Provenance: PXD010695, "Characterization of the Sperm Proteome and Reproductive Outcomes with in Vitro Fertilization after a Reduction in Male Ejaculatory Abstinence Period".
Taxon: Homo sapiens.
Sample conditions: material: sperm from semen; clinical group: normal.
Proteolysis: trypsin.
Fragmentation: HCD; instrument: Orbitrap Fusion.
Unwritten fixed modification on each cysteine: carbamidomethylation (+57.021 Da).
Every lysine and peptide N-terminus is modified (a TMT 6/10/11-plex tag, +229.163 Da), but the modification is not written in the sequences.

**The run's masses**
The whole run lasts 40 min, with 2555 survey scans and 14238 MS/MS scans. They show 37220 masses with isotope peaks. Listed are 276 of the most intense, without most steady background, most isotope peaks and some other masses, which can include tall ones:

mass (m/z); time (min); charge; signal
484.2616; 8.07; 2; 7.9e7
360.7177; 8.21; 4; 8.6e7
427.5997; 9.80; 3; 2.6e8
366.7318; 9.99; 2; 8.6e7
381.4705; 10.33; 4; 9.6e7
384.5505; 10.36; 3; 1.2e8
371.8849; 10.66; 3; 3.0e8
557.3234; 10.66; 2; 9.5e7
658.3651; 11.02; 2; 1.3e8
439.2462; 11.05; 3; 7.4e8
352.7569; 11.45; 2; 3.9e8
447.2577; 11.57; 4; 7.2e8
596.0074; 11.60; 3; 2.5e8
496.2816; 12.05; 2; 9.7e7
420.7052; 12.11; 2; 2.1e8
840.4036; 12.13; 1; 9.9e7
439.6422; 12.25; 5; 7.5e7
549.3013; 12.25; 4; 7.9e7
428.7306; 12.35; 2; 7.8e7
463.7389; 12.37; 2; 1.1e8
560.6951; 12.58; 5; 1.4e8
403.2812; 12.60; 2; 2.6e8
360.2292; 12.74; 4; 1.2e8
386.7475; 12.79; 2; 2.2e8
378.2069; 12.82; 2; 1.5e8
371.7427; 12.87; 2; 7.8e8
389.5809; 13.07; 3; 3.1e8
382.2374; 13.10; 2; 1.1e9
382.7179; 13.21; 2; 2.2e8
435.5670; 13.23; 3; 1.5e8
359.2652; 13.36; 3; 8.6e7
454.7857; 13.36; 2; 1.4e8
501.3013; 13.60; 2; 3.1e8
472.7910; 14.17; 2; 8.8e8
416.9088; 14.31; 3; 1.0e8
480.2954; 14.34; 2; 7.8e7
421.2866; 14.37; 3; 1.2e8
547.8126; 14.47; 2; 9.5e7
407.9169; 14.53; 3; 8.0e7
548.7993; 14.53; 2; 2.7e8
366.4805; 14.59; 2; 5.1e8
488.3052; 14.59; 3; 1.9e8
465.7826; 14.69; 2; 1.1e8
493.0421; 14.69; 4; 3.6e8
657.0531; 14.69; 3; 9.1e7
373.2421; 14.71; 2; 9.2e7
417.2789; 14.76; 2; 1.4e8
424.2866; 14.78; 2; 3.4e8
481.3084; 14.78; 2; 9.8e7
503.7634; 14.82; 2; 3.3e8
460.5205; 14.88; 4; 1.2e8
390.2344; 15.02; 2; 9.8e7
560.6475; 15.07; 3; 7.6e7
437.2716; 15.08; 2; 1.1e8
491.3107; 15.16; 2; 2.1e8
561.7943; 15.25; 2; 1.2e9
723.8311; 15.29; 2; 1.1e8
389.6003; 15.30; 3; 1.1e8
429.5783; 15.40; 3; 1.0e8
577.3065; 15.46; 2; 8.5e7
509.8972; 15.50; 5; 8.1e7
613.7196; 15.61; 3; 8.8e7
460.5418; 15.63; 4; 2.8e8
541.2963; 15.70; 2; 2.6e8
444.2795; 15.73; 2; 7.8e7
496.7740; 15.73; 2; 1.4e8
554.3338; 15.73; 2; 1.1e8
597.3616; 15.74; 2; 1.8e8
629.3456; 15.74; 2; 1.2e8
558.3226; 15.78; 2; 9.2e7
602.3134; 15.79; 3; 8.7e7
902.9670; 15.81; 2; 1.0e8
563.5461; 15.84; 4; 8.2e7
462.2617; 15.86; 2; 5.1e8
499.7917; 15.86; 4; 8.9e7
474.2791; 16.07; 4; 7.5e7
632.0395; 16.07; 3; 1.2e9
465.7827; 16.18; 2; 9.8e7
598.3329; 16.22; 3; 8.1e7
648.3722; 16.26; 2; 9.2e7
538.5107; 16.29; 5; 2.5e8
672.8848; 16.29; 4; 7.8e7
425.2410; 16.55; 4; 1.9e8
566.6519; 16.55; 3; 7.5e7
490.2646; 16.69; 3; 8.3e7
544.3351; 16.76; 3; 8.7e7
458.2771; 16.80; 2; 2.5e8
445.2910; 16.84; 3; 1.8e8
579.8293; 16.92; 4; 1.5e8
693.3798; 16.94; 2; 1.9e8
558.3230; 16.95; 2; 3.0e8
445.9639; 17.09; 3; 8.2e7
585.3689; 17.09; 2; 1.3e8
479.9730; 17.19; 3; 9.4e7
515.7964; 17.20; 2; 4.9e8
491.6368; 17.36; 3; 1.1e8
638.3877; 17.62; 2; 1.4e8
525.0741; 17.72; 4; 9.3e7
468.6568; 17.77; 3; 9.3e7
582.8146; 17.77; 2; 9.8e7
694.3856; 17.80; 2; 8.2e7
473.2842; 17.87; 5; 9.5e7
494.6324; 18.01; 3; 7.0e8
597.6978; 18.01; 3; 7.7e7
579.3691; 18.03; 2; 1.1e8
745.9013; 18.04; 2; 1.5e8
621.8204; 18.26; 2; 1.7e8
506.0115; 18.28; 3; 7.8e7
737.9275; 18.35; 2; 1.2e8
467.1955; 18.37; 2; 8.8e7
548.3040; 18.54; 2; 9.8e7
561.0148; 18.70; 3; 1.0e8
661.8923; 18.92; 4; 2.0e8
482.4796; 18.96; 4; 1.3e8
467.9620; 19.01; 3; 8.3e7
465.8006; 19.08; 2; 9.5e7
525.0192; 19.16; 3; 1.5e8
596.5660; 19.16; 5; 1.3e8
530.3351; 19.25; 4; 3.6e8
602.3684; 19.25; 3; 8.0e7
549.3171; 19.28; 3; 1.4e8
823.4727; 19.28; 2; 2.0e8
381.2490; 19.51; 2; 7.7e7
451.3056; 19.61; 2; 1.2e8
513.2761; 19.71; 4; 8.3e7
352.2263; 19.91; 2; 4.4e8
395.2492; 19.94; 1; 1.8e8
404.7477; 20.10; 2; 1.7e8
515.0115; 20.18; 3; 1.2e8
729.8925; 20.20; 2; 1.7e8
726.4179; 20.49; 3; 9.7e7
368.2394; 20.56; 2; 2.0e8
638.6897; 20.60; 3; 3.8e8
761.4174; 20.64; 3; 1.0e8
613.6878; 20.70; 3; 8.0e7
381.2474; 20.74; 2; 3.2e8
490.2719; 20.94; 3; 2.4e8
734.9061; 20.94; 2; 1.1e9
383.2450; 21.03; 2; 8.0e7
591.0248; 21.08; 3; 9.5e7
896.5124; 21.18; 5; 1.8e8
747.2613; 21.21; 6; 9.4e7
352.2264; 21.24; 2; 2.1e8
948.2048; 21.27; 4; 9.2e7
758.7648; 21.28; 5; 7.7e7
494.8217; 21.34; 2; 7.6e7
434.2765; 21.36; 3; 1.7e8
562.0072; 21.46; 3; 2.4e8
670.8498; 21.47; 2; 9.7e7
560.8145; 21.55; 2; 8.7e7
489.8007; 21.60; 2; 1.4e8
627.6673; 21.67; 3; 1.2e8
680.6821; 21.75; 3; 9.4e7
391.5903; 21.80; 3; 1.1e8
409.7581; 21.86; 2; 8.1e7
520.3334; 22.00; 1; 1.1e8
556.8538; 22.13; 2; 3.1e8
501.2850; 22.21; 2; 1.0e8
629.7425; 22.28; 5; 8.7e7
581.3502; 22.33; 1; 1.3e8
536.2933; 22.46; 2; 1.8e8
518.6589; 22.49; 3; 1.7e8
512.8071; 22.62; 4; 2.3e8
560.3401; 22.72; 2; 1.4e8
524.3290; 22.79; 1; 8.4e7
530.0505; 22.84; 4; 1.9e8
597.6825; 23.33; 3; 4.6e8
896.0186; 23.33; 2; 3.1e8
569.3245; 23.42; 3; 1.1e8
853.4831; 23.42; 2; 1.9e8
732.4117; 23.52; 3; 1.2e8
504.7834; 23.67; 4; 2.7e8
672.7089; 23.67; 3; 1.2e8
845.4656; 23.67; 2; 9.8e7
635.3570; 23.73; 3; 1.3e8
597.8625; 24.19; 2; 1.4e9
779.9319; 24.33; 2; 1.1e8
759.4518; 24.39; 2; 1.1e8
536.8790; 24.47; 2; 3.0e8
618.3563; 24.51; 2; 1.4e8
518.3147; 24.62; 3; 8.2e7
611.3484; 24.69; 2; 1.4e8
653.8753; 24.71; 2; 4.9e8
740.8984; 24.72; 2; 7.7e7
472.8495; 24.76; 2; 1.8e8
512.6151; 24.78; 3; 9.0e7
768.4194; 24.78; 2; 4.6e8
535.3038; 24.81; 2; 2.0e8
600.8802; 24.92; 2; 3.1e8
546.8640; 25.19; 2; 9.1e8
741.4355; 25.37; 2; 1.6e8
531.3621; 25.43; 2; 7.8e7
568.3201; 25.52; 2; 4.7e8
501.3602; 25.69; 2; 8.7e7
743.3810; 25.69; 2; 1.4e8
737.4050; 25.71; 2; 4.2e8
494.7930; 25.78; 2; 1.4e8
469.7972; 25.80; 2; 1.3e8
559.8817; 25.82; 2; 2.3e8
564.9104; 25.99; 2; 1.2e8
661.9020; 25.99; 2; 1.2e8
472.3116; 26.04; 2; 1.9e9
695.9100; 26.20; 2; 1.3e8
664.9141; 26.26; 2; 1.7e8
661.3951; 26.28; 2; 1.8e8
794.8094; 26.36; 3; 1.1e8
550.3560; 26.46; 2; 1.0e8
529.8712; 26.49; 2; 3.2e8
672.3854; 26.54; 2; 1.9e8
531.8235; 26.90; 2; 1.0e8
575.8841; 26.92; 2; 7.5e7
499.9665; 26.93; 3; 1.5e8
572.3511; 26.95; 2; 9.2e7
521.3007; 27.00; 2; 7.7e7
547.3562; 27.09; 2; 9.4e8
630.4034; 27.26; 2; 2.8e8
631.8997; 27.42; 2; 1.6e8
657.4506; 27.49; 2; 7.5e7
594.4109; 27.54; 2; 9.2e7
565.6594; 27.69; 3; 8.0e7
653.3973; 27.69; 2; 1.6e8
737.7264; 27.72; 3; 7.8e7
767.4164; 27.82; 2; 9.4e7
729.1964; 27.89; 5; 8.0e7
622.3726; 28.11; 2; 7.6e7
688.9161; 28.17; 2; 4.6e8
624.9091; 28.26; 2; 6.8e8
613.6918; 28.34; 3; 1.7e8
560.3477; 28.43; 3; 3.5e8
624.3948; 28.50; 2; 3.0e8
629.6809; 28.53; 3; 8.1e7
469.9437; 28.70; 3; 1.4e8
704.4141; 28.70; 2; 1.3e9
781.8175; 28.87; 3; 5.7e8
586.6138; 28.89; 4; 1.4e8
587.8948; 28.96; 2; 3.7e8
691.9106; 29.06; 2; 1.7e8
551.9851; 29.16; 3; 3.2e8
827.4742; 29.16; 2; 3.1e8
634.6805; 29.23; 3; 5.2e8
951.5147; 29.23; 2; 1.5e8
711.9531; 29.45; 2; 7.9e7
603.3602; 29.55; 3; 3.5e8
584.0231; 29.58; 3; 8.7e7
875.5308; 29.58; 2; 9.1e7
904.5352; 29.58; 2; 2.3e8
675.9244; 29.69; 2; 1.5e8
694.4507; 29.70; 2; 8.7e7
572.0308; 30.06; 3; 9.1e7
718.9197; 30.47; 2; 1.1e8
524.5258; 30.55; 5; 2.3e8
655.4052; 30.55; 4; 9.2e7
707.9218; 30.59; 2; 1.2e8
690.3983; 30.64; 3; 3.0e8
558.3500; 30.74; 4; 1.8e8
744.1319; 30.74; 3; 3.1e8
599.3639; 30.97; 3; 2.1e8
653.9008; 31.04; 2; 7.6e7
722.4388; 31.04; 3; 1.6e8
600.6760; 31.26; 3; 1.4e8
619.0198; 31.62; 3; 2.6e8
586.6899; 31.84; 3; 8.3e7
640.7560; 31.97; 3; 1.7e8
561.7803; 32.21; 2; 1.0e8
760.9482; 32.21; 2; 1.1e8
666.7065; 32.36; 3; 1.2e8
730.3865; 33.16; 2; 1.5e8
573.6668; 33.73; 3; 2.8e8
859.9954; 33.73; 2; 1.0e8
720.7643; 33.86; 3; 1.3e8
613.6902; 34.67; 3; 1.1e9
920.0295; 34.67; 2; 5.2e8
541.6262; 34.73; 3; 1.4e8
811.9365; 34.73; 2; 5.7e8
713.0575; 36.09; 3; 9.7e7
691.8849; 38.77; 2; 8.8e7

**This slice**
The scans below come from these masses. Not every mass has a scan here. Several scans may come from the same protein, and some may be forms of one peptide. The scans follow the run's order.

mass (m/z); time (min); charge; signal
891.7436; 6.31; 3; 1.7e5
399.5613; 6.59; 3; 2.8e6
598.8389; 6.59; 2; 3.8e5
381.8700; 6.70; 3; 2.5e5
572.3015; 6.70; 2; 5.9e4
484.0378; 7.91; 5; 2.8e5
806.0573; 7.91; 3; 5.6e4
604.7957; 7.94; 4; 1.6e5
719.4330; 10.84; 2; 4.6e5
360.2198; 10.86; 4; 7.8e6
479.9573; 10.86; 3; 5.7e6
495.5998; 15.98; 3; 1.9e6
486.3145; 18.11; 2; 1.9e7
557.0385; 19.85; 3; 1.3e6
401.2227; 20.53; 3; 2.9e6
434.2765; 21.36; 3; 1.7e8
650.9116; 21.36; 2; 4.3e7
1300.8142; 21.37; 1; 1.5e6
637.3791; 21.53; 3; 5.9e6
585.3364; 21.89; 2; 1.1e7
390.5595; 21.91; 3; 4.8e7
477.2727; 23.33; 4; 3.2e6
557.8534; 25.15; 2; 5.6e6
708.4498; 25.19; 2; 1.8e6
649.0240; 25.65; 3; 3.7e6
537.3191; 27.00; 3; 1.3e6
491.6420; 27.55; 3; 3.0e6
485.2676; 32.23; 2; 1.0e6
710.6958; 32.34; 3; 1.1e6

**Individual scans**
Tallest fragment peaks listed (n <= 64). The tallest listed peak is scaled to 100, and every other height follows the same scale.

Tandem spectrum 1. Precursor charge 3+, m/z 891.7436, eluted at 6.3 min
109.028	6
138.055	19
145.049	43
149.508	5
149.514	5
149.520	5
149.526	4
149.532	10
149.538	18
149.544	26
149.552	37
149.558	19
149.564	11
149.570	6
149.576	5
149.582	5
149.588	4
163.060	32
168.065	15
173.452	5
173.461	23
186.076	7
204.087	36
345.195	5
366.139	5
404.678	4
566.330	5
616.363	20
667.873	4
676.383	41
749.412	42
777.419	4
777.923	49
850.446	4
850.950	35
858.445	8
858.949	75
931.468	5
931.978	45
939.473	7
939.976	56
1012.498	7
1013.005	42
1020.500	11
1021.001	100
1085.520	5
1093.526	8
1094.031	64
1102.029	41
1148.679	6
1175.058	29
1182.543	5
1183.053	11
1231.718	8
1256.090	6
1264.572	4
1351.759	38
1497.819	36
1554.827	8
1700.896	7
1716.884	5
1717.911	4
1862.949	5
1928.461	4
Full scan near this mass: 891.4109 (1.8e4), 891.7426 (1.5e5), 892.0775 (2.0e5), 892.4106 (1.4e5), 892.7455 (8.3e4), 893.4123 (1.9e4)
What each peak is: none
Candidate peptides: none found

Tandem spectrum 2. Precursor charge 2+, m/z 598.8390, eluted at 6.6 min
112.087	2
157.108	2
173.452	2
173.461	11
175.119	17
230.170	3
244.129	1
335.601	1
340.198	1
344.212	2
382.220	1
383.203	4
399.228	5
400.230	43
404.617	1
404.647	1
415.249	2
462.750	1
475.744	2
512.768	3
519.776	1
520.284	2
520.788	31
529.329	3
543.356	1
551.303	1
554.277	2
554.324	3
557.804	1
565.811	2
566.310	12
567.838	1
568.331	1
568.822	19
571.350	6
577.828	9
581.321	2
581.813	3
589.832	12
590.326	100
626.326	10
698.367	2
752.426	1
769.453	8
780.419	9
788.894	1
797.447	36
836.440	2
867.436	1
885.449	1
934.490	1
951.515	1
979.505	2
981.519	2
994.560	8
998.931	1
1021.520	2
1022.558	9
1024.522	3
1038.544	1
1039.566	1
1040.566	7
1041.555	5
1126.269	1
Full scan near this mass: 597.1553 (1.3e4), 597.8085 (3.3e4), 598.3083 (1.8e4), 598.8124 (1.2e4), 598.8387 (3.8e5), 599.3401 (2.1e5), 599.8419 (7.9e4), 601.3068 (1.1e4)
What each peak is: y1 (175.12); y4 (400.23); y6 (626.33); b1 (344.21); b2 (415.25); b3 (571.35); b5 (797.45); b5²⁺ (399.23); b7 (951.52); b8 (1022.56); y1-H2O (157.11); y4-H2O (382.22); y4-NH3 (383.20); y8-NH3 (836.44); b3-NH3 (554.32); b5-NH3 (780.42); b7-NH3 (934.49); a3 (543.36); a5 (769.45); a8 (994.56); precursor-H2O²⁺ (589.83); precursor-NH3²⁺ (590.33); immonium R-NH3 (112.09); whole tag (230.17)
Candidate peptides:
1) NARPEPGAR, probability 98%
Source protein: Isoform 3 of Seipin (BSCL2, Q96G97-4)

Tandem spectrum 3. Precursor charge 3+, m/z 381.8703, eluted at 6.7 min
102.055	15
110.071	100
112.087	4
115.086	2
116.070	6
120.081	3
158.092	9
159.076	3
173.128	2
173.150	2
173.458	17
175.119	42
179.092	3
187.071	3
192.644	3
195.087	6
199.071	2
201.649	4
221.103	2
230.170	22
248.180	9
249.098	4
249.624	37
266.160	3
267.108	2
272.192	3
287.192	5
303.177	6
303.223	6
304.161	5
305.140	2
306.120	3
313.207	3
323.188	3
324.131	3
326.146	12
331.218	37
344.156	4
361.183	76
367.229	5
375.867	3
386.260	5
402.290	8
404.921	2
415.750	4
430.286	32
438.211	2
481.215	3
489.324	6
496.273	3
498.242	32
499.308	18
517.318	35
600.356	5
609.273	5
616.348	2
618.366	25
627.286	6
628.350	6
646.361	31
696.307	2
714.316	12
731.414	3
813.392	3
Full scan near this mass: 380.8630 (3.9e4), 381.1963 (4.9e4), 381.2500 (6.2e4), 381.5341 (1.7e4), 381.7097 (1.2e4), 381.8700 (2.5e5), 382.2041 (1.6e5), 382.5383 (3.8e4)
What each peak is: y1 (175.12); y2 (304.16); y3 (361.18); y4 (498.24); y4²⁺ (249.62); y5 (627.29); y6 (714.32); y7 (813.39); b1 (331.22); b2 (430.29); b3 (517.32); b4 (646.36); y1-NH3 (158.09); y3-NH3 (344.16); y4-NH3 (481.22); y5-H2O (609.27); y5-H2O²⁺ (305.14); y6-H2O (696.31); b3-H2O (499.31); b4-H2O (628.35); a1 (303.22); a2 (402.29); a3 (489.32); a4 (618.37); precursor-H2O³⁺ (375.87); int(GE-CO) (159.08); int(GE) (187.07); int(HG) (195.09); int(EH-H2O) (249.10); int(EH) (267.11); int(EHG-H2O) (306.12); int(EHG) (324.13); immonium E (102.06); immonium H (110.07); immonium R-NH3 (112.09); whole tag (230.17)
Candidate peptides:
1) TVSEHGER, probability 99%
Source protein: UBX domain-containing protein 11 (UBXN11, Q5T124)

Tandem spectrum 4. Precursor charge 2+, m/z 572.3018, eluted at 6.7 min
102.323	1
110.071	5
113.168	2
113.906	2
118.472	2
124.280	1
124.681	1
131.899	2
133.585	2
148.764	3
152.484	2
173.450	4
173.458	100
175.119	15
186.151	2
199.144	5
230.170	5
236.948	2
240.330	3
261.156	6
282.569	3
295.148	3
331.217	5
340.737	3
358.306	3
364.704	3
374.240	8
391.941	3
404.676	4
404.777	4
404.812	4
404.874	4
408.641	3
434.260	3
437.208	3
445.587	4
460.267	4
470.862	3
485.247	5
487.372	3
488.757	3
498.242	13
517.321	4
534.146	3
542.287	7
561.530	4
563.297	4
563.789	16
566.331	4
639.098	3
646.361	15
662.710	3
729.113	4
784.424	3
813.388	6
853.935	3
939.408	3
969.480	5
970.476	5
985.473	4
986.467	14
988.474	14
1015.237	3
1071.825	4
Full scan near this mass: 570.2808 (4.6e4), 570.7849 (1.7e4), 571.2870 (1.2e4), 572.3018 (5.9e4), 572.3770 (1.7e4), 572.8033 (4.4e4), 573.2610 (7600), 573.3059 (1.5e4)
Same neutral mass as scan 3, in a different charge state and at about the same time. Recurring here: scan 3's b1, b3, b4, y1, y4 and y7.
What each peak is: y1 (175.12); y4 (498.24); y7 (813.39); b1 (331.22); b3 (517.32); b4 (646.36); b7 (969.48); b7²⁺ (485.25); precursor-H2O²⁺ (563.30); precursor-NH3²⁺ (563.79); immonium H (110.07); whole tag (230.17); b7 isotope (970.48)
Candidate peptides:
1) TVSEHGER, probability 75%
2) other, probability 25%
Source protein: UBX domain-containing protein 11 (UBXN11, Q5T124), if the peptide is right

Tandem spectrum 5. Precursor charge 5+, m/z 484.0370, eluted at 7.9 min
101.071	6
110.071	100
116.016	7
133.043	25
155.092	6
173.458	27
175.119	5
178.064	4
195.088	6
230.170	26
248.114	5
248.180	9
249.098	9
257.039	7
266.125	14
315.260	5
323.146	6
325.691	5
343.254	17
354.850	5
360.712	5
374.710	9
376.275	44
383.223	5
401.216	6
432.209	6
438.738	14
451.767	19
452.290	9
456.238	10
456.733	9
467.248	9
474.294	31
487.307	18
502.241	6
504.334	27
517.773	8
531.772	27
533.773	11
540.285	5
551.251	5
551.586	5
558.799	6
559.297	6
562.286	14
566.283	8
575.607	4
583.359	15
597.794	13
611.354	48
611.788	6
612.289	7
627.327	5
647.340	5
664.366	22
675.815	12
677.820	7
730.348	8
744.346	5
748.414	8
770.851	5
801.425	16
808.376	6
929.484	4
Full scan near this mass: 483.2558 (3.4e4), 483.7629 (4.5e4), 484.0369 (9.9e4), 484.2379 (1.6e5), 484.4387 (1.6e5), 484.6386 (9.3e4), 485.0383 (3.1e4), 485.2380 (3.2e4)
What each peak is: y1 (376.28); y2 (504.33); y3 (664.37); y4 (801.43); y4²⁺ (401.22); y5 (929.48); y6²⁺ (533.77); y7²⁺ (562.29); y9²⁺ (677.82); y11²⁺ (770.85); b1 (343.25); b2 (474.29); b3 (611.35); b4 (748.41); b4²⁺ (374.71); b5²⁺ (438.74); b6²⁺ (467.25); b7²⁺ (531.77); b7³⁺ (354.85); b8²⁺ (611.79); b10²⁺ (675.82); b11²⁺ (744.35); b12²⁺ (808.38); y2-NH3 (487.31); y3-NH3 (647.34); y5-NH3²⁺ (456.73); a1 (315.26); a3 (583.36); int(GH) (195.09); int(HQ) (266.13); int(HQG) (323.15); immonium Q (101.07); immonium H (110.07); immonium C(cam) (133.04); whole tag (230.17); b8²⁺ isotope (612.29)
Candidate peptides:
1) LMHHQGECAGHQHCQK, probability 99%
Source protein: F-actin-capping protein subunit alpha-3 (CAPZA3, Q96KX2)

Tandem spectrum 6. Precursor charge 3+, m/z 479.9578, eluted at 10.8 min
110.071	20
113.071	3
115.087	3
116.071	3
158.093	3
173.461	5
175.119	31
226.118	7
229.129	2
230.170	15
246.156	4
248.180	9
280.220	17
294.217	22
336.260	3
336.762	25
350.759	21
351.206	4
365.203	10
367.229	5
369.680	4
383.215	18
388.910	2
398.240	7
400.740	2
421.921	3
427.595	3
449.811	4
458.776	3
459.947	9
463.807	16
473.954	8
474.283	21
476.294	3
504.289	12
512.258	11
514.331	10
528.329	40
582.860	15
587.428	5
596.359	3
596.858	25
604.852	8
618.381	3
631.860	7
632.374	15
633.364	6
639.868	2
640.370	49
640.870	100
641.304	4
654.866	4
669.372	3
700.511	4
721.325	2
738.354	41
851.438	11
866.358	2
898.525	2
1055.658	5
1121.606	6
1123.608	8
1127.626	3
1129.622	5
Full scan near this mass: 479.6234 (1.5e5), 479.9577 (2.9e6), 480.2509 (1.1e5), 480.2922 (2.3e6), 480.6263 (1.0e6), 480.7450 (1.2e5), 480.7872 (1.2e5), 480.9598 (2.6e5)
What each peak is: y1 (175.12); y2 (246.16); y3 (383.22); y4 (512.26); y5 (641.30); y6 (738.35); y6²⁺ (369.68); y7 (851.44); b1 (587.43); b1²⁺ (294.22); b2 (700.51); b2²⁺ (350.76); b4²⁺ (463.81); b5 (1055.66); b5²⁺ (528.33); b6²⁺ (596.86); b7²⁺ (632.37); y1-NH3 (158.09); y2-NH3 (229.13); y3-H2O (365.20); y6-NH3 (721.33); precursor-H2O³⁺ (473.95); precursor-NH3³⁺ (474.28); immonium H (110.07); whole tag (230.17)
Candidate peptides:
1) KLPEEHAR, probability 99%
Source protein: Protein kinase C iota type (PRKCI, P41743) (or a close relative)

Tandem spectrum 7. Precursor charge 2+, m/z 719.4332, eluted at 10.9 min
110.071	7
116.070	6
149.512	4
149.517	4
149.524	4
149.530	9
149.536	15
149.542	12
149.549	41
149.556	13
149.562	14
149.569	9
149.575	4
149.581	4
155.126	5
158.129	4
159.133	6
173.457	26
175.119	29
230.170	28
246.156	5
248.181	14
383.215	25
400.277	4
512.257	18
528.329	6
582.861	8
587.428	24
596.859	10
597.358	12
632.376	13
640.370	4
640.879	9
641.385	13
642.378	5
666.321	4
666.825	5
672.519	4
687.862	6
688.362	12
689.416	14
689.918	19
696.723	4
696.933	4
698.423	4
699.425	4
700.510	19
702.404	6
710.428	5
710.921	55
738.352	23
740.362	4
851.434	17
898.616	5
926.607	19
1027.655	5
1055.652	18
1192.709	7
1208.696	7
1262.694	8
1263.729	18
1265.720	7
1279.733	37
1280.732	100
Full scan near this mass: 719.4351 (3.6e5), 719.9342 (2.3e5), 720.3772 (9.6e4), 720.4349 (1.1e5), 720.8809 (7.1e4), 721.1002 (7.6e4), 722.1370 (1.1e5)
Same neutral mass as scan 6, in a different charge state and at about the same time. Recurring here: that scan's b6²⁺, b7²⁺, y1, y2, y3, y4, y6 and y7.
What each peak is: y1 (175.12); y2 (246.16); y3 (383.22); y4 (512.26); y6 (738.35); y7 (851.43); b1 (587.43); b2 (700.51); b4 (926.61); b5 (1055.65); b5²⁺ (528.33); b6 (1192.71); b6²⁺ (596.86); b7²⁺ (632.38); a2 (672.52); a4 (898.62); a5 (1027.66); precursor-H2O²⁺ (710.43); precursor-NH3²⁺ (710.92); immonium H (110.07); whole tag (230.17); b6²⁺ isotope (597.36)
Candidate peptides:
1) KLPEEHAR, probability 99%
Source protein: Protein kinase C iota type (PRKCI, P41743) (or a close relative)

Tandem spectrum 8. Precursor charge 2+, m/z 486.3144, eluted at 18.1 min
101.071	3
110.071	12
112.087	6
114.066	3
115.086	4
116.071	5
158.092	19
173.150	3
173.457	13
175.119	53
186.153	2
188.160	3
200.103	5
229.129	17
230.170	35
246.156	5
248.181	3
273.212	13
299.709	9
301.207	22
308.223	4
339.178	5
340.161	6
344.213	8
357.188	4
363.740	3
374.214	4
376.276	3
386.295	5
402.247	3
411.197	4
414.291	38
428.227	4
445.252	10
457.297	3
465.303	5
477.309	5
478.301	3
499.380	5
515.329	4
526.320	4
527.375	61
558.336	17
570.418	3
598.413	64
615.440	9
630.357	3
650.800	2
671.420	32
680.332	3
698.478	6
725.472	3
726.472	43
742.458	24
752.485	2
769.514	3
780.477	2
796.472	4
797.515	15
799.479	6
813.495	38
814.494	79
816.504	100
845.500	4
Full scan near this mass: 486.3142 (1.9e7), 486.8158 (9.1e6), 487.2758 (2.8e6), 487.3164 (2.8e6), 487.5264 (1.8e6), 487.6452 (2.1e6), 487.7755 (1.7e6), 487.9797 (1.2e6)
What each peak is: y1 (175.12); y2 (246.16); y3 (374.21); y4 (445.25); y5 (558.34); y6 (671.42); b1 (301.21); b2 (414.29); b3 (527.38); b4 (598.41); b5 (726.47); b6 (797.52); y1-NH3 (158.09); y2-NH3 (229.13); y3-NH3 (357.19); y4-NH3 (428.23); b6-NH3 (780.48); a1 (273.21); a2 (386.30); a3 (499.38); a4 (570.42); a5 (698.48); a6 (769.51); precursor-H2O²⁺ (477.31); int(AQ) (200.10); immonium Q (101.07); immonium R-NH3 (112.09); whole tag (230.17)
Candidate peptides:
1) ALLAQAR, probability 99%
Source protein: UBX domain-containing protein 11 (UBXN11, Q5T124)

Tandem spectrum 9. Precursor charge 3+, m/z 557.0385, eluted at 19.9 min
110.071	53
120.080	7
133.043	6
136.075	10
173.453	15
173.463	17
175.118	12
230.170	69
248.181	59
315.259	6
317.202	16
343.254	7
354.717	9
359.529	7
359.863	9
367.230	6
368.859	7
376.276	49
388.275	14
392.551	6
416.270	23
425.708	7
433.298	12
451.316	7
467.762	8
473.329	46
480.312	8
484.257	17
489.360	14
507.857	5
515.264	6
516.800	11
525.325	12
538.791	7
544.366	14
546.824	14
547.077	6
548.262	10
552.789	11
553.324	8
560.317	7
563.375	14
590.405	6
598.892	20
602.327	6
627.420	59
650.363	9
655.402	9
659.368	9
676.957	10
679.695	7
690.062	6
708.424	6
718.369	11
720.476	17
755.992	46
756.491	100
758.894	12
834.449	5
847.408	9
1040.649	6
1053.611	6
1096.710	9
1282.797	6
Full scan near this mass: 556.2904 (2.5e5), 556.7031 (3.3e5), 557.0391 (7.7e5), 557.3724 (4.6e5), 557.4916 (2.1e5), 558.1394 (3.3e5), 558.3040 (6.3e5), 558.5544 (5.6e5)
What each peak is: y1 (376.28); y2 (473.33); y3 (544.37); y4²⁺ (451.32); y5²⁺ (507.86); y8²⁺ (627.42); y9²⁺ (676.96); b1 (317.20); b2 (416.27); b5 (655.40); b7²⁺ (563.38); b8²⁺ (598.89); a2 (388.28); whole tag (230.17)
Candidate peptides:
1) SVPAALKAPK, probability 99%
Source protein: Fibronectin type-III domain-containing protein 3A (FNDC3A, Q9Y2H6)

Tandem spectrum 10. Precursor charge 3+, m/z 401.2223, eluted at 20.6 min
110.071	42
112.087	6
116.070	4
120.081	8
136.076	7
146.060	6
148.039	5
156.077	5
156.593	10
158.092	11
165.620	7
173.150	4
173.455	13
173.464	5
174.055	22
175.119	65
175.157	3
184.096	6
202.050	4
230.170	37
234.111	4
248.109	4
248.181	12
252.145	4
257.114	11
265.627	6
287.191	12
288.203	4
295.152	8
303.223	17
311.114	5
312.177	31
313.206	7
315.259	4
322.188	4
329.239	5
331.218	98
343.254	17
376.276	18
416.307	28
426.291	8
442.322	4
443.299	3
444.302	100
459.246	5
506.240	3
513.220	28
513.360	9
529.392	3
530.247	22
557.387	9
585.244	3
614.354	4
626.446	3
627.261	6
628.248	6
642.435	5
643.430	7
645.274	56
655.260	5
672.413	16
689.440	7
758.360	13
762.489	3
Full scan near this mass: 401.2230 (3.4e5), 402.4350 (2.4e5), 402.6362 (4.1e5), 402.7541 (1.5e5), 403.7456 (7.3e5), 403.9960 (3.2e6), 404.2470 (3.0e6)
What each peak is: y1 (175.12); y2 (312.18); y2²⁺ (156.59); y3 (530.25); y3²⁺ (265.63); y4 (645.27); y5 (758.36); b1 (331.22); b2 (444.30); b3 (557.39); b4 (672.41); y1-NH3 (158.09); y2-NH3 (295.15); y3-NH3 (513.22); y3-NH3²⁺ (257.11); y4-H2O (627.26); y4-NH3 (628.25); b2-H2O (426.29); a1 (303.22); a2 (416.31); a3 (529.39); immonium H (110.07); immonium R-NH3 (112.09); whole tag (230.17)
Candidate peptides:
1) TLIDW[Dioxidation]HR, probability 90%
Source protein: F-actin-capping protein subunit alpha-3 (CAPZA3, Q96KX2)

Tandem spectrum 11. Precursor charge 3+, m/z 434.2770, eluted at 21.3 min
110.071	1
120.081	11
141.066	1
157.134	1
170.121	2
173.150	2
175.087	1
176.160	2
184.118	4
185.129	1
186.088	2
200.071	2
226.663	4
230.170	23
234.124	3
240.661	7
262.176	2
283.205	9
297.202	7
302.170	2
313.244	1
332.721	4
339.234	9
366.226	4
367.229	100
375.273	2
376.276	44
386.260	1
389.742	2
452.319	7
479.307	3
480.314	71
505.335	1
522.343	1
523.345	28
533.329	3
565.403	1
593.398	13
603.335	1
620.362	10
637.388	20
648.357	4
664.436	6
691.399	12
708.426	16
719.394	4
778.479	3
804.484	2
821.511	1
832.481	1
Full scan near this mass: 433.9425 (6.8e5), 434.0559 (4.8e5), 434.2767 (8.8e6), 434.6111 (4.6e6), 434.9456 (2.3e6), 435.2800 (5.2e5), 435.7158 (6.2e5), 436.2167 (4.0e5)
What each peak is: y1 (376.28); y2 (523.35); y2²⁺ (262.18); y3 (637.39); y4 (708.43); y5 (821.51); b1 (367.23); b1²⁺ (184.12); b2 (480.31); b2²⁺ (240.66); b3 (593.40); b3²⁺ (297.20); b4 (664.44); b4²⁺ (332.72); b5 (778.48); b5²⁺ (389.74); y2-H2O (505.34); y3-NH3 (620.36); y4-NH3 (691.40); y5-NH3 (804.48); a1 (339.23); a2 (452.32); a3 (565.40); int(LA-CO) (157.13); int(LA) (185.13); int(AN) (186.09); immonium H (110.07); immonium F (120.08); whole tag (230.17)
Candidate peptides:
1) HILANFK, probability 99%
Source protein: Translationally-controlled tumor protein (TPT1, P13693) (or a close relative)

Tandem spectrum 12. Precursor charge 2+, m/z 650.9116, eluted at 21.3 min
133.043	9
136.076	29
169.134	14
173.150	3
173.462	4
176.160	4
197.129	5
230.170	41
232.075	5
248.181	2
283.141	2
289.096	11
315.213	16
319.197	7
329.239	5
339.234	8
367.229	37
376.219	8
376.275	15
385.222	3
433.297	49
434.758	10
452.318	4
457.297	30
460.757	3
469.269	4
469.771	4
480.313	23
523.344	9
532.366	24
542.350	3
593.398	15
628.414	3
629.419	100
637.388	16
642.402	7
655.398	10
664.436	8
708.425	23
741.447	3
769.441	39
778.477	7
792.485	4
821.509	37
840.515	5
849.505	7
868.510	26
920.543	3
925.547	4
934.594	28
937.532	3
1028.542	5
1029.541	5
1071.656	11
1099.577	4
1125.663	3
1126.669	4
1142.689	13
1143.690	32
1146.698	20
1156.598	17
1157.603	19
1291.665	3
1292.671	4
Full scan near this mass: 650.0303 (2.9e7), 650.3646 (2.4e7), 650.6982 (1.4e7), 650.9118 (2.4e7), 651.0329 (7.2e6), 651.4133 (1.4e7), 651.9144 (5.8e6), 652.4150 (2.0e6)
Same neutral mass as scan 11, in a different charge state and at about the same time. The peaks in common include scan 11's b3, b4, b5, y1, y2, y3, y4 and y5.
What each peak is: y1 (376.28); y2 (523.34); y3 (637.39); y4 (708.43); y5 (821.51); y6 (934.59); b1 (367.23); b2 (480.31); b3 (593.40); b4 (664.44); b5 (778.48); b6 (925.55); a1 (339.23); a2 (452.32); precursor-NH3²⁺ (642.40); whole tag (230.17)
Candidate peptides:
1) HILANFK, probability 99%
Source protein: Translationally-controlled tumor protein (TPT1, P13693) (or a close relative)
Probable co-eluting peptide: VQPTNVCAGYPVGK (3+, m/z 650.03): y2 (433.30); b2 (457.30); y3 (532.37); y4 (629.42); b4 (655.40); b5 (769.44); y5 (792.49); y6 (849.51); b6 (868.51); y7 (920.54); b7 (1028.54); b8 (1099.58); b9 (1156.60)

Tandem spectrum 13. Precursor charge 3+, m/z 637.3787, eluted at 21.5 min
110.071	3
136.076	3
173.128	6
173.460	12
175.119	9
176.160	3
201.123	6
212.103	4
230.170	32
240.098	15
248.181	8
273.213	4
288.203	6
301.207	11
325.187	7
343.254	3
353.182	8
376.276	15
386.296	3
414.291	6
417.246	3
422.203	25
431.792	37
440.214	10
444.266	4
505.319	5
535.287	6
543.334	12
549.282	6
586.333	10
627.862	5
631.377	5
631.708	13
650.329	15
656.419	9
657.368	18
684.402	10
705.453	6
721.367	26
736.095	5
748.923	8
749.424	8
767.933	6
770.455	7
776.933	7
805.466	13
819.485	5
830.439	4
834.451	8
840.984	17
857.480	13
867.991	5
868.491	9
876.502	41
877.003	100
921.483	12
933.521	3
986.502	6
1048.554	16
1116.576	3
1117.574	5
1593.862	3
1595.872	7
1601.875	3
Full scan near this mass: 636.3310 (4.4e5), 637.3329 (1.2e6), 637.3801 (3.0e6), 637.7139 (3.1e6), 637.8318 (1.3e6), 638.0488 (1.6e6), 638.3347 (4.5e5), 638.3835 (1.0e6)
What each peak is: y1 (376.28); y2 (505.32); y3²⁺ (431.79); y6²⁺ (627.86); y7²⁺ (684.40); y8²⁺ (748.92); y9²⁺ (805.47); b1 (301.21); b2 (414.29); b3 (543.33); b4 (656.42); b5 (819.49); b6 (933.52); b7 (1048.55); b9²⁺ (767.93); a1 (273.21); a2 (386.30); precursor-H2O³⁺ (631.38); precursor-NH3³⁺ (631.71); immonium Y (136.08); whole tag (230.17); y8²⁺ isotope (749.42)
Candidate peptides:
1) AIELYNDKEK, probability 99%
Source protein: Ubiquitin thioesterase otulin (OTULIN, Q96BN8)

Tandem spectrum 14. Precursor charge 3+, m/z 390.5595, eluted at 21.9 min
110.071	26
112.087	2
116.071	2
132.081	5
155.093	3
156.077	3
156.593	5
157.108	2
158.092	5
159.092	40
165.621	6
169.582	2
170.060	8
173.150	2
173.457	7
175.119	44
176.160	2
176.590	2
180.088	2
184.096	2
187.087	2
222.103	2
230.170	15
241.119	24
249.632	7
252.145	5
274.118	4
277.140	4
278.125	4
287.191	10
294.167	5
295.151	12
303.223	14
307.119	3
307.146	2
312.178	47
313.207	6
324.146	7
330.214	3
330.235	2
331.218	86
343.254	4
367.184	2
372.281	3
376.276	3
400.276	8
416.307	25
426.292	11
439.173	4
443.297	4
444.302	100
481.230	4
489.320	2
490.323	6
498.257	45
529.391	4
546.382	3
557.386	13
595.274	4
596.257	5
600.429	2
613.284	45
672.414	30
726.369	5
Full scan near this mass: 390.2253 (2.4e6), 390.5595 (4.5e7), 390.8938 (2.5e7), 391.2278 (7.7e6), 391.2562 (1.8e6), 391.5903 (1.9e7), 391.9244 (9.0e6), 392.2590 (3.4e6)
Compared with scan 10, the neutral mass is about 31.99 Da lighter. Shared peaks include that scan's b1, b2, b3, b4, y1, y2 and y2²⁺. Shifted by that mass, divided by the ion's charge: that scan's y3 to 498.26, y3²⁺ to 249.63, y4 to 613.28, y5 to 726.37.
What each peak is: y1 (175.12); y2 (312.18); y2²⁺ (156.59); y3 (498.26); y3²⁺ (249.63); y4 (613.28); y4²⁺ (307.15); y5 (726.37); b1 (331.22); b2 (444.30); b3 (557.39); b4 (672.41); y1-H2O (157.11); y1-NH3 (158.09); y2-H2O (294.17); y2-NH3 (295.15); y3-NH3 (481.23); y3-NH3²⁺ (241.12); y4-H2O (595.27); y4-NH3 (596.26); b2-H2O (426.29); a1 (303.22); a2 (416.31); a3 (529.39); int(WH) (324.15); int(DWH) (439.17); immonium H (110.07); immonium R-NH3 (112.09); immonium W (159.09); whole tag (230.17)
Candidate peptides:
1) TLIDWHR, probability 99%
Source protein: F-actin-capping protein subunit alpha-3 (CAPZA3, Q96KX2)

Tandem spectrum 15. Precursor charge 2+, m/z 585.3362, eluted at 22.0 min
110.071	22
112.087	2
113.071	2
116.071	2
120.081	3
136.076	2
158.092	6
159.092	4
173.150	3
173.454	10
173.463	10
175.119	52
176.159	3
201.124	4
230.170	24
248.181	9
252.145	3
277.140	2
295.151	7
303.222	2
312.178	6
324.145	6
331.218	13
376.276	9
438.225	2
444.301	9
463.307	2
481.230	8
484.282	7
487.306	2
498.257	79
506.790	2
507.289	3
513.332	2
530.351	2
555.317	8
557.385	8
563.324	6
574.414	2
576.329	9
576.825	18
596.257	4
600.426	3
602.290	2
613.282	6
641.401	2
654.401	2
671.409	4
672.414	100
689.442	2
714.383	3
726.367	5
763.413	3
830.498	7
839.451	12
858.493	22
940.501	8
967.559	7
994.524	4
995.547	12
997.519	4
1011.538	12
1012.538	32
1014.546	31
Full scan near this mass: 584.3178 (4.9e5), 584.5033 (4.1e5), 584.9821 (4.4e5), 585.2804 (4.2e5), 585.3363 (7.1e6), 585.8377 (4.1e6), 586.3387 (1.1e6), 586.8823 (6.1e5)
Same neutral mass as scan 14, in a different charge state and at about the same time. Recurring here: scan 14's b2, b3, b4, y1, y2, y3, y4 and y5.
What each peak is: y1 (175.12); y2 (312.18); y3 (498.26); y4 (613.28); y5 (726.37); y6 (839.45); b1 (331.22); b2 (444.30); b3 (557.39); b4 (672.41); b5 (858.49); b6 (995.55); y1-NH3 (158.09); y2-NH3 (295.15); y3-NH3 (481.23); y4-NH3 (596.26); b4-H2O (654.40); a1 (303.22); a5 (830.50); a6 (967.56); precursor-H2O²⁺ (576.33); precursor-NH3²⁺ (576.83); int(WH) (324.15); immonium H (110.07); immonium R-NH3 (112.09); immonium W (159.09); whole tag (230.17)
Candidate peptides:
1) TLIDWHR, probability 99%
Source protein: F-actin-capping protein subunit alpha-3 (CAPZA3, Q96KX2)

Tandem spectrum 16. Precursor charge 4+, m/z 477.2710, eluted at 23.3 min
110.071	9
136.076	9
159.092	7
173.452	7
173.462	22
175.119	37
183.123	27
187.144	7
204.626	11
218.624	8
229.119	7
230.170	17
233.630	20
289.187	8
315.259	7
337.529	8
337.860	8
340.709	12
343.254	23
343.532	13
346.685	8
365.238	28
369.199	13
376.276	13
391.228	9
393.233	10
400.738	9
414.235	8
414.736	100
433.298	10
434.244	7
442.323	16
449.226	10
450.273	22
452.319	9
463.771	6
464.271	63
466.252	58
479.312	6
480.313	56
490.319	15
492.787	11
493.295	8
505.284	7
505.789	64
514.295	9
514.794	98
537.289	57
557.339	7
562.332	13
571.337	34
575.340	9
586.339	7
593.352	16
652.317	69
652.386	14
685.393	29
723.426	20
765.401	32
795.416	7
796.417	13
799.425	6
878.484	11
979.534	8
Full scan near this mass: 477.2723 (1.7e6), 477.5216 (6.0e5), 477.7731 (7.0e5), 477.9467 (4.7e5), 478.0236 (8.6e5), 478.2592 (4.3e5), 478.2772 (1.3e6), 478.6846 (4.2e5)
What each peak is: none
Candidate peptides: no reliable match

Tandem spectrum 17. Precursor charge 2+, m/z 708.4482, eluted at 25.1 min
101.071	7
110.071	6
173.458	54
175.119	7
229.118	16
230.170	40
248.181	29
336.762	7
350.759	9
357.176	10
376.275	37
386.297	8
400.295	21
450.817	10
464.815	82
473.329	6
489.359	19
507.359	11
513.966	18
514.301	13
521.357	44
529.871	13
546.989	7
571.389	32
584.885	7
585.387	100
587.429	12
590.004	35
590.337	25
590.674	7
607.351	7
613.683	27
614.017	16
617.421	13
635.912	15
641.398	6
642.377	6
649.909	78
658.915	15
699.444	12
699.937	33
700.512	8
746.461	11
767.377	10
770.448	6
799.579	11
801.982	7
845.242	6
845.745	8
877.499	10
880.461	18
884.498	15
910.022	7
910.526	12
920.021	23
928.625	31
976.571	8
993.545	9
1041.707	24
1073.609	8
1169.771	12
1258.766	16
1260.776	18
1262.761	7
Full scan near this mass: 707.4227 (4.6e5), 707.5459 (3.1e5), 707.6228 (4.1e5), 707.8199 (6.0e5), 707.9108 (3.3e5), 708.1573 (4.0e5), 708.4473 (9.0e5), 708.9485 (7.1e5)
What each peak is: b1 (587.43); b2 (700.51); b3 (799.58); b4 (928.63); b4²⁺ (464.82); b5 (1041.71); b5²⁺ (521.36); b6 (1169.77); b6²⁺ (585.39); b7²⁺ (649.91); y2-H2O (229.12); y3-H2O (357.18); b7-NH3²⁺ (641.40); precursor-H2O²⁺ (699.44); precursor-NH3²⁺ (699.94); immonium Q (101.07); whole tag (230.17)
Candidate peptides:
1) KIVELQEV, probability 85%
2) other, probability 15%
Source protein: Protein FAM81B (FAM81B, Q96LP2)

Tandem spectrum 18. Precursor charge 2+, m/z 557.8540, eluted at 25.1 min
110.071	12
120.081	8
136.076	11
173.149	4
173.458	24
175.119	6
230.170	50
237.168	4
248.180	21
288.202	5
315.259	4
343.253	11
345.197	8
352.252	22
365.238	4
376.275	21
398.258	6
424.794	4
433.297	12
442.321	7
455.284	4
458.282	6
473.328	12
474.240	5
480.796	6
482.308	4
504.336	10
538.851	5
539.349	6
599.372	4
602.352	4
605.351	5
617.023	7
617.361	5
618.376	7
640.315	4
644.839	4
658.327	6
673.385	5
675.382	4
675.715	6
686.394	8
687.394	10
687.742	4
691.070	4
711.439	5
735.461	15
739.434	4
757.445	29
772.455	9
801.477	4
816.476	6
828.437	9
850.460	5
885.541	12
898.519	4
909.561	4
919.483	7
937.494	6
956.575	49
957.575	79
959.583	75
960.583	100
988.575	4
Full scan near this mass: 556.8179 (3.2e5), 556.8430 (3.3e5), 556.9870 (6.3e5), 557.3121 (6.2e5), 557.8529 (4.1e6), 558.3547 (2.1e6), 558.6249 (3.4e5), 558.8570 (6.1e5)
What each peak is: none
Candidate peptides: unknown

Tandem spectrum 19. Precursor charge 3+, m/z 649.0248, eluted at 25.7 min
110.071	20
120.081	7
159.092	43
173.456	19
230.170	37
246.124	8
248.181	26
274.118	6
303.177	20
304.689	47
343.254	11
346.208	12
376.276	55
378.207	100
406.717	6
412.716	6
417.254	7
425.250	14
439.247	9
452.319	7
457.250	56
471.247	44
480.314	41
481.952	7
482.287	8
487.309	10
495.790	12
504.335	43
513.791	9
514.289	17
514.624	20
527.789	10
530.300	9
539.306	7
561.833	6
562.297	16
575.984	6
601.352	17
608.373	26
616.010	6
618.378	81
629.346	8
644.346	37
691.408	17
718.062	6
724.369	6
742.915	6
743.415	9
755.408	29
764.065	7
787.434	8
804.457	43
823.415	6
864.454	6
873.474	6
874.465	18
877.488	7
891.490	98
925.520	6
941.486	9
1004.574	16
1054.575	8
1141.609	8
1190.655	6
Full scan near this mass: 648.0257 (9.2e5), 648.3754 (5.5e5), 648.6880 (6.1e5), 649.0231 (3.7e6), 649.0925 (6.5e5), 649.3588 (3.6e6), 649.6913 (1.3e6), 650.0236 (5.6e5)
What each peak is: y1 (376.28); y2 (504.34); y3 (618.38); y4 (804.46); y5 (891.49); y6 (1004.57); y7 (1190.66); b1 (343.25); b2 (480.31); b3 (608.37); b3²⁺ (304.69); b4 (755.41); b4²⁺ (378.21); b5 (941.49); b5²⁺ (471.25); b6 (1054.58); b6²⁺ (527.79); b7 (1141.61); y2-NH3 (487.31); y3-NH3 (601.35); y4-NH3 (787.43); y5-H2O (873.47); y5-NH3 (874.47); y9-H2O²⁺ (724.37); b4-CH4SO (691.41); b5-CH4SO (877.49); b7-H2O²⁺ (562.30); a2 (452.32); int(SW-CO) (246.12); int(SW) (274.12); immonium H (110.07); immonium W (159.09); whole tag (230.17)
Candidate peptides:
1) LHQM[Oxidation]WLSWNQK, probability 99%
Source protein: Perilipin-3 (PLIN3, O60664)

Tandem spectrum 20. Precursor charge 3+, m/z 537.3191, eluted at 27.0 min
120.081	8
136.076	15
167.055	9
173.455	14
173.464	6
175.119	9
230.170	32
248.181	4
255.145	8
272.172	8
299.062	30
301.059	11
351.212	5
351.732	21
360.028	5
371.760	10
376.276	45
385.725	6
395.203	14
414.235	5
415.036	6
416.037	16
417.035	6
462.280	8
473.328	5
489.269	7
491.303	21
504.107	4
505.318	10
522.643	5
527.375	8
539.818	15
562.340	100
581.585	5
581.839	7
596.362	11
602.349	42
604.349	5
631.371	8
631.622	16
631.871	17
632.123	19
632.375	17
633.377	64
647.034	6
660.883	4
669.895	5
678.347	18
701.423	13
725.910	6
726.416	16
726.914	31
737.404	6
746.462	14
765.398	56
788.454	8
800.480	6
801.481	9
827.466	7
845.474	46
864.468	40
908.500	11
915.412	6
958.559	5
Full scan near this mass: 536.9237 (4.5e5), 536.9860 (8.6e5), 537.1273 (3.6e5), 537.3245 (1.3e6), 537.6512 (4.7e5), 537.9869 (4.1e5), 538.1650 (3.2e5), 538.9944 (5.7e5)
What each peak is: y1 (175.12); y2 (272.17); y7 (908.50); b2²⁺ (351.73); b5²⁺ (539.82); b6²⁺ (596.36); b7²⁺ (669.90); y2-NH3 (255.15); immonium F (120.08); whole tag (230.17)
Candidate peptides:
1) KDFTQLFPR, probability 90%
Source protein: Mitogen-activated protein kinase 13 (MAPK13, O15264)
Probable co-eluting peptide: SGDLYVLAADK (3+, m/z 537.31): y1 (376.28); y2 (491.30); y3 (562.34); y4 (633.38); y5 (746.46); b5 (765.40); b6 (864.47)

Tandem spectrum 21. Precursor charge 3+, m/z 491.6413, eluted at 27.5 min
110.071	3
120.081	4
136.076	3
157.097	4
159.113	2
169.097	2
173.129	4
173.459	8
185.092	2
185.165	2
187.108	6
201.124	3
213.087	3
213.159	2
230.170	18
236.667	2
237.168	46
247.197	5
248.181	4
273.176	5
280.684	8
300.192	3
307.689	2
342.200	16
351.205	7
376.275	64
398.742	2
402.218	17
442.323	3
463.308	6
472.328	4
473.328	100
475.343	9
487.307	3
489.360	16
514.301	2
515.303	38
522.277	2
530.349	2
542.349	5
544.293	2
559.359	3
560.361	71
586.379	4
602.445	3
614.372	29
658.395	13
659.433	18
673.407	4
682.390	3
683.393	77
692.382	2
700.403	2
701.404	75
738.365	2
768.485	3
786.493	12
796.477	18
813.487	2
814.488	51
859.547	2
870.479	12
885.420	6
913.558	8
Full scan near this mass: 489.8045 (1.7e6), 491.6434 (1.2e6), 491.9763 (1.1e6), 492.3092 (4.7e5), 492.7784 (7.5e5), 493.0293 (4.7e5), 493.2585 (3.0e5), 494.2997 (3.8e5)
What each peak is: y1 (376.28); y2 (473.33); y2²⁺ (237.17); y3 (560.36); y3²⁺ (280.68); y4 (659.43); y6 (859.55); b2 (402.22); b3 (515.30); b4 (614.37); b5 (701.40); b6 (814.49); b7 (913.56); y3-H2O (542.35); b5-H2O (683.39); b6-H2O (796.48); a3 (487.31); a4 (586.38); a5 (673.41); a6 (786.49); int(SP-CO) (157.10); int(VS-CO) (159.11); int(VS-H2O) (169.10); int(SL-CO) (173.13); int(SP) (185.09); int(IV-CO) (185.17); int(VS) (187.11); int(SL) (201.12); int(IV) (213.16); int(IVS) (300.19); whole tag (230.17)
Candidate peptides:
1) GDIVSLVSPK, probability 99%
Source protein: Mitochondrial inner membrane protease subunit 2 (IMMP2L, Q96T52)

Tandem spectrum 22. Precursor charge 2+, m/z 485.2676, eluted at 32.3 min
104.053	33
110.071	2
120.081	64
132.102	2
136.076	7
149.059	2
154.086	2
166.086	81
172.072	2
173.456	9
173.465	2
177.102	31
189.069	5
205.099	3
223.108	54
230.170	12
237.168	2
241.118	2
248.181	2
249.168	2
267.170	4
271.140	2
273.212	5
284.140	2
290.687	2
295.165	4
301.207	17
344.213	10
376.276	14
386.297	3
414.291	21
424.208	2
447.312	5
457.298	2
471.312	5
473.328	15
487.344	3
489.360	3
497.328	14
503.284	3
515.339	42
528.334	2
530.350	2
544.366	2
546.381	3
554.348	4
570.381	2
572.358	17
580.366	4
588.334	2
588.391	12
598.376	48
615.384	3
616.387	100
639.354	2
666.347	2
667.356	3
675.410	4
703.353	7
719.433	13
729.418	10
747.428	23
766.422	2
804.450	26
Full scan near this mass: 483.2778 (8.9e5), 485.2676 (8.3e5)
What each peak is: y1 (166.09); y2 (223.11); b1 (301.21); b2 (414.29); b3 (515.34); b4 (616.39); b5 (747.43); b6 (804.45); y2-H2O (205.10); b3-H2O (497.33); b4-H2O (598.38); b5-H2O (729.42); a1 (273.21); a2 (386.30); a3 (487.34); a4 (588.39); a5 (719.43); int(MG) (189.07); immonium M (104.05); immonium F (120.08); whole tag (230.17)
Candidate peptides:
1) ALTTMGF, probability 99%
Source protein: Sorcin (SRI, P30626)

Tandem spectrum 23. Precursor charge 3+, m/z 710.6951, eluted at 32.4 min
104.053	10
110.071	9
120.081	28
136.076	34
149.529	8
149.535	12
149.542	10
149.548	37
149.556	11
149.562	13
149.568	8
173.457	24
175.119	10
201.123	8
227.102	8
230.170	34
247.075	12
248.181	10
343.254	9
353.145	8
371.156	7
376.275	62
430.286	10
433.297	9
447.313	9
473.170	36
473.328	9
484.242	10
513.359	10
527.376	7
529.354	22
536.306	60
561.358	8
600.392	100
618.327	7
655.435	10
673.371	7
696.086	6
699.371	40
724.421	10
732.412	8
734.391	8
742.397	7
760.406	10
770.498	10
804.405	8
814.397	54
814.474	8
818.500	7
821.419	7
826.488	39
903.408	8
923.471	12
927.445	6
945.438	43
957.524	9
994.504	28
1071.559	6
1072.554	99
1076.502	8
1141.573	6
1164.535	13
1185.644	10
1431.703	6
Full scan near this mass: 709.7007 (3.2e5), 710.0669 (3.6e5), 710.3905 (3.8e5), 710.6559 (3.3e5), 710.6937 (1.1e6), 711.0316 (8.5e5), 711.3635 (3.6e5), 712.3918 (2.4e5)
What each peak is: y1 (376.28); y2 (536.31); y3 (699.37); y4 (814.40); y5 (945.44); b1 (343.25); b2 (430.29); b3 (529.35); b4 (600.39); b6 (826.49); b7 (957.52); b8 (1072.55); b9 (1185.64); b11 (1431.70); int(PE) (227.10); int(MD) (247.08); int(PEMD) (473.17); immonium M (104.05); immonium Y (136.08); whole tag (230.17)
Candidate peptides:
1) LSVAPEMDIMDYCK, probability 99%
Source protein: Ubiquitin thioesterase otulin (OTULIN, Q96BN8)

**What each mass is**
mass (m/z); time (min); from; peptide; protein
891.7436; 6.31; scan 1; not assigned; -
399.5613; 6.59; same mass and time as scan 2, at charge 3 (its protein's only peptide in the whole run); NARPEPGAR; BSCL2 (rests on one peptide)
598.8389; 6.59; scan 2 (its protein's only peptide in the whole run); NARPEPGAR; BSCL2 (rests on one peptide)
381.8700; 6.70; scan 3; TVSEHGER; UBXN11
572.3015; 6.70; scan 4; TVSEHGER (uncertain); UBXN11, if the peptide is right
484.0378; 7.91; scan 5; LMHHQGECAGHQHCQK; CAPZA3
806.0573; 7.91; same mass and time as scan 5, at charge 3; LMHHQGECAGHQHCQK; CAPZA3
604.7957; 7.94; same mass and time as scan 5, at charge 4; LMHHQGECAGHQHCQK; CAPZA3
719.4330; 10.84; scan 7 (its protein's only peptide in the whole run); KLPEEHAR; PRKCI (or a close relative) (rests on one peptide)
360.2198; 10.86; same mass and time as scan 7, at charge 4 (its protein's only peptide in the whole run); KLPEEHAR; PRKCI (or a close relative) (rests on one peptide)
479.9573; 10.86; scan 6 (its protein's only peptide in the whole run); KLPEEHAR; PRKCI (or a close relative) (rests on one peptide)
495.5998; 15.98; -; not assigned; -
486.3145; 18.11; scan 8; ALLAQAR; UBXN11
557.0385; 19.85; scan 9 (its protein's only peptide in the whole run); SVPAALKAPK; FNDC3A (rests on one peptide)
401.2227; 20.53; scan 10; TLIDW[Dioxidation]HR; CAPZA3
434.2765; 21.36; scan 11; HILANFK; TPT1 (or a close relative)
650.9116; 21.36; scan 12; HILANFK; TPT1 (or a close relative)
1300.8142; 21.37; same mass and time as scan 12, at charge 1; HILANFK; TPT1 (or a close relative)
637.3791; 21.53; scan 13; AIELYNDKEK; OTULIN
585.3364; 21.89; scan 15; TLIDWHR; CAPZA3
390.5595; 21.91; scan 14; TLIDWHR; CAPZA3
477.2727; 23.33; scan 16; not assigned; -
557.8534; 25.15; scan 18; not assigned; -
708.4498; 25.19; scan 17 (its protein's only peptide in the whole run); KIVELQEV; FAM81B (rests on one peptide)
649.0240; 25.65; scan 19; LHQM[Oxidation]WLSWNQK; PLIN3
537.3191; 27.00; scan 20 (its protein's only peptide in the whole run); KDFTQLFPR; MAPK13 (rests on one peptide)
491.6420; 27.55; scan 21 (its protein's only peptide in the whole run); GDIVSLVSPK; IMMP2L (rests on one peptide)
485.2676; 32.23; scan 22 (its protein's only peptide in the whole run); ALTTMGF; SRI (rests on one peptide)
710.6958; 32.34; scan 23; LSVAPEMDIMDYCK; OTULIN

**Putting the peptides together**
- Scans 3 and 8: 2 peptides of UBX domain-containing protein 11 (UBXN11, Q5T124). These scans cover residues 168-175 and 425-431 of its 520 residues. Scan 4 may belong here too.
- Scans 5, 10, 14 and 15: 2 peptides of F-actin-capping protein subunit alpha-3 (CAPZA3, Q96KX2). These scans cover residues 43-58 and 265-271 of its 299 residues.
- Scans 13 and 23: 2 peptides of Ubiquitin thioesterase otulin (OTULIN, Q96BN8). These scans cover residues 80-93 and 240-249 of its 352 residues.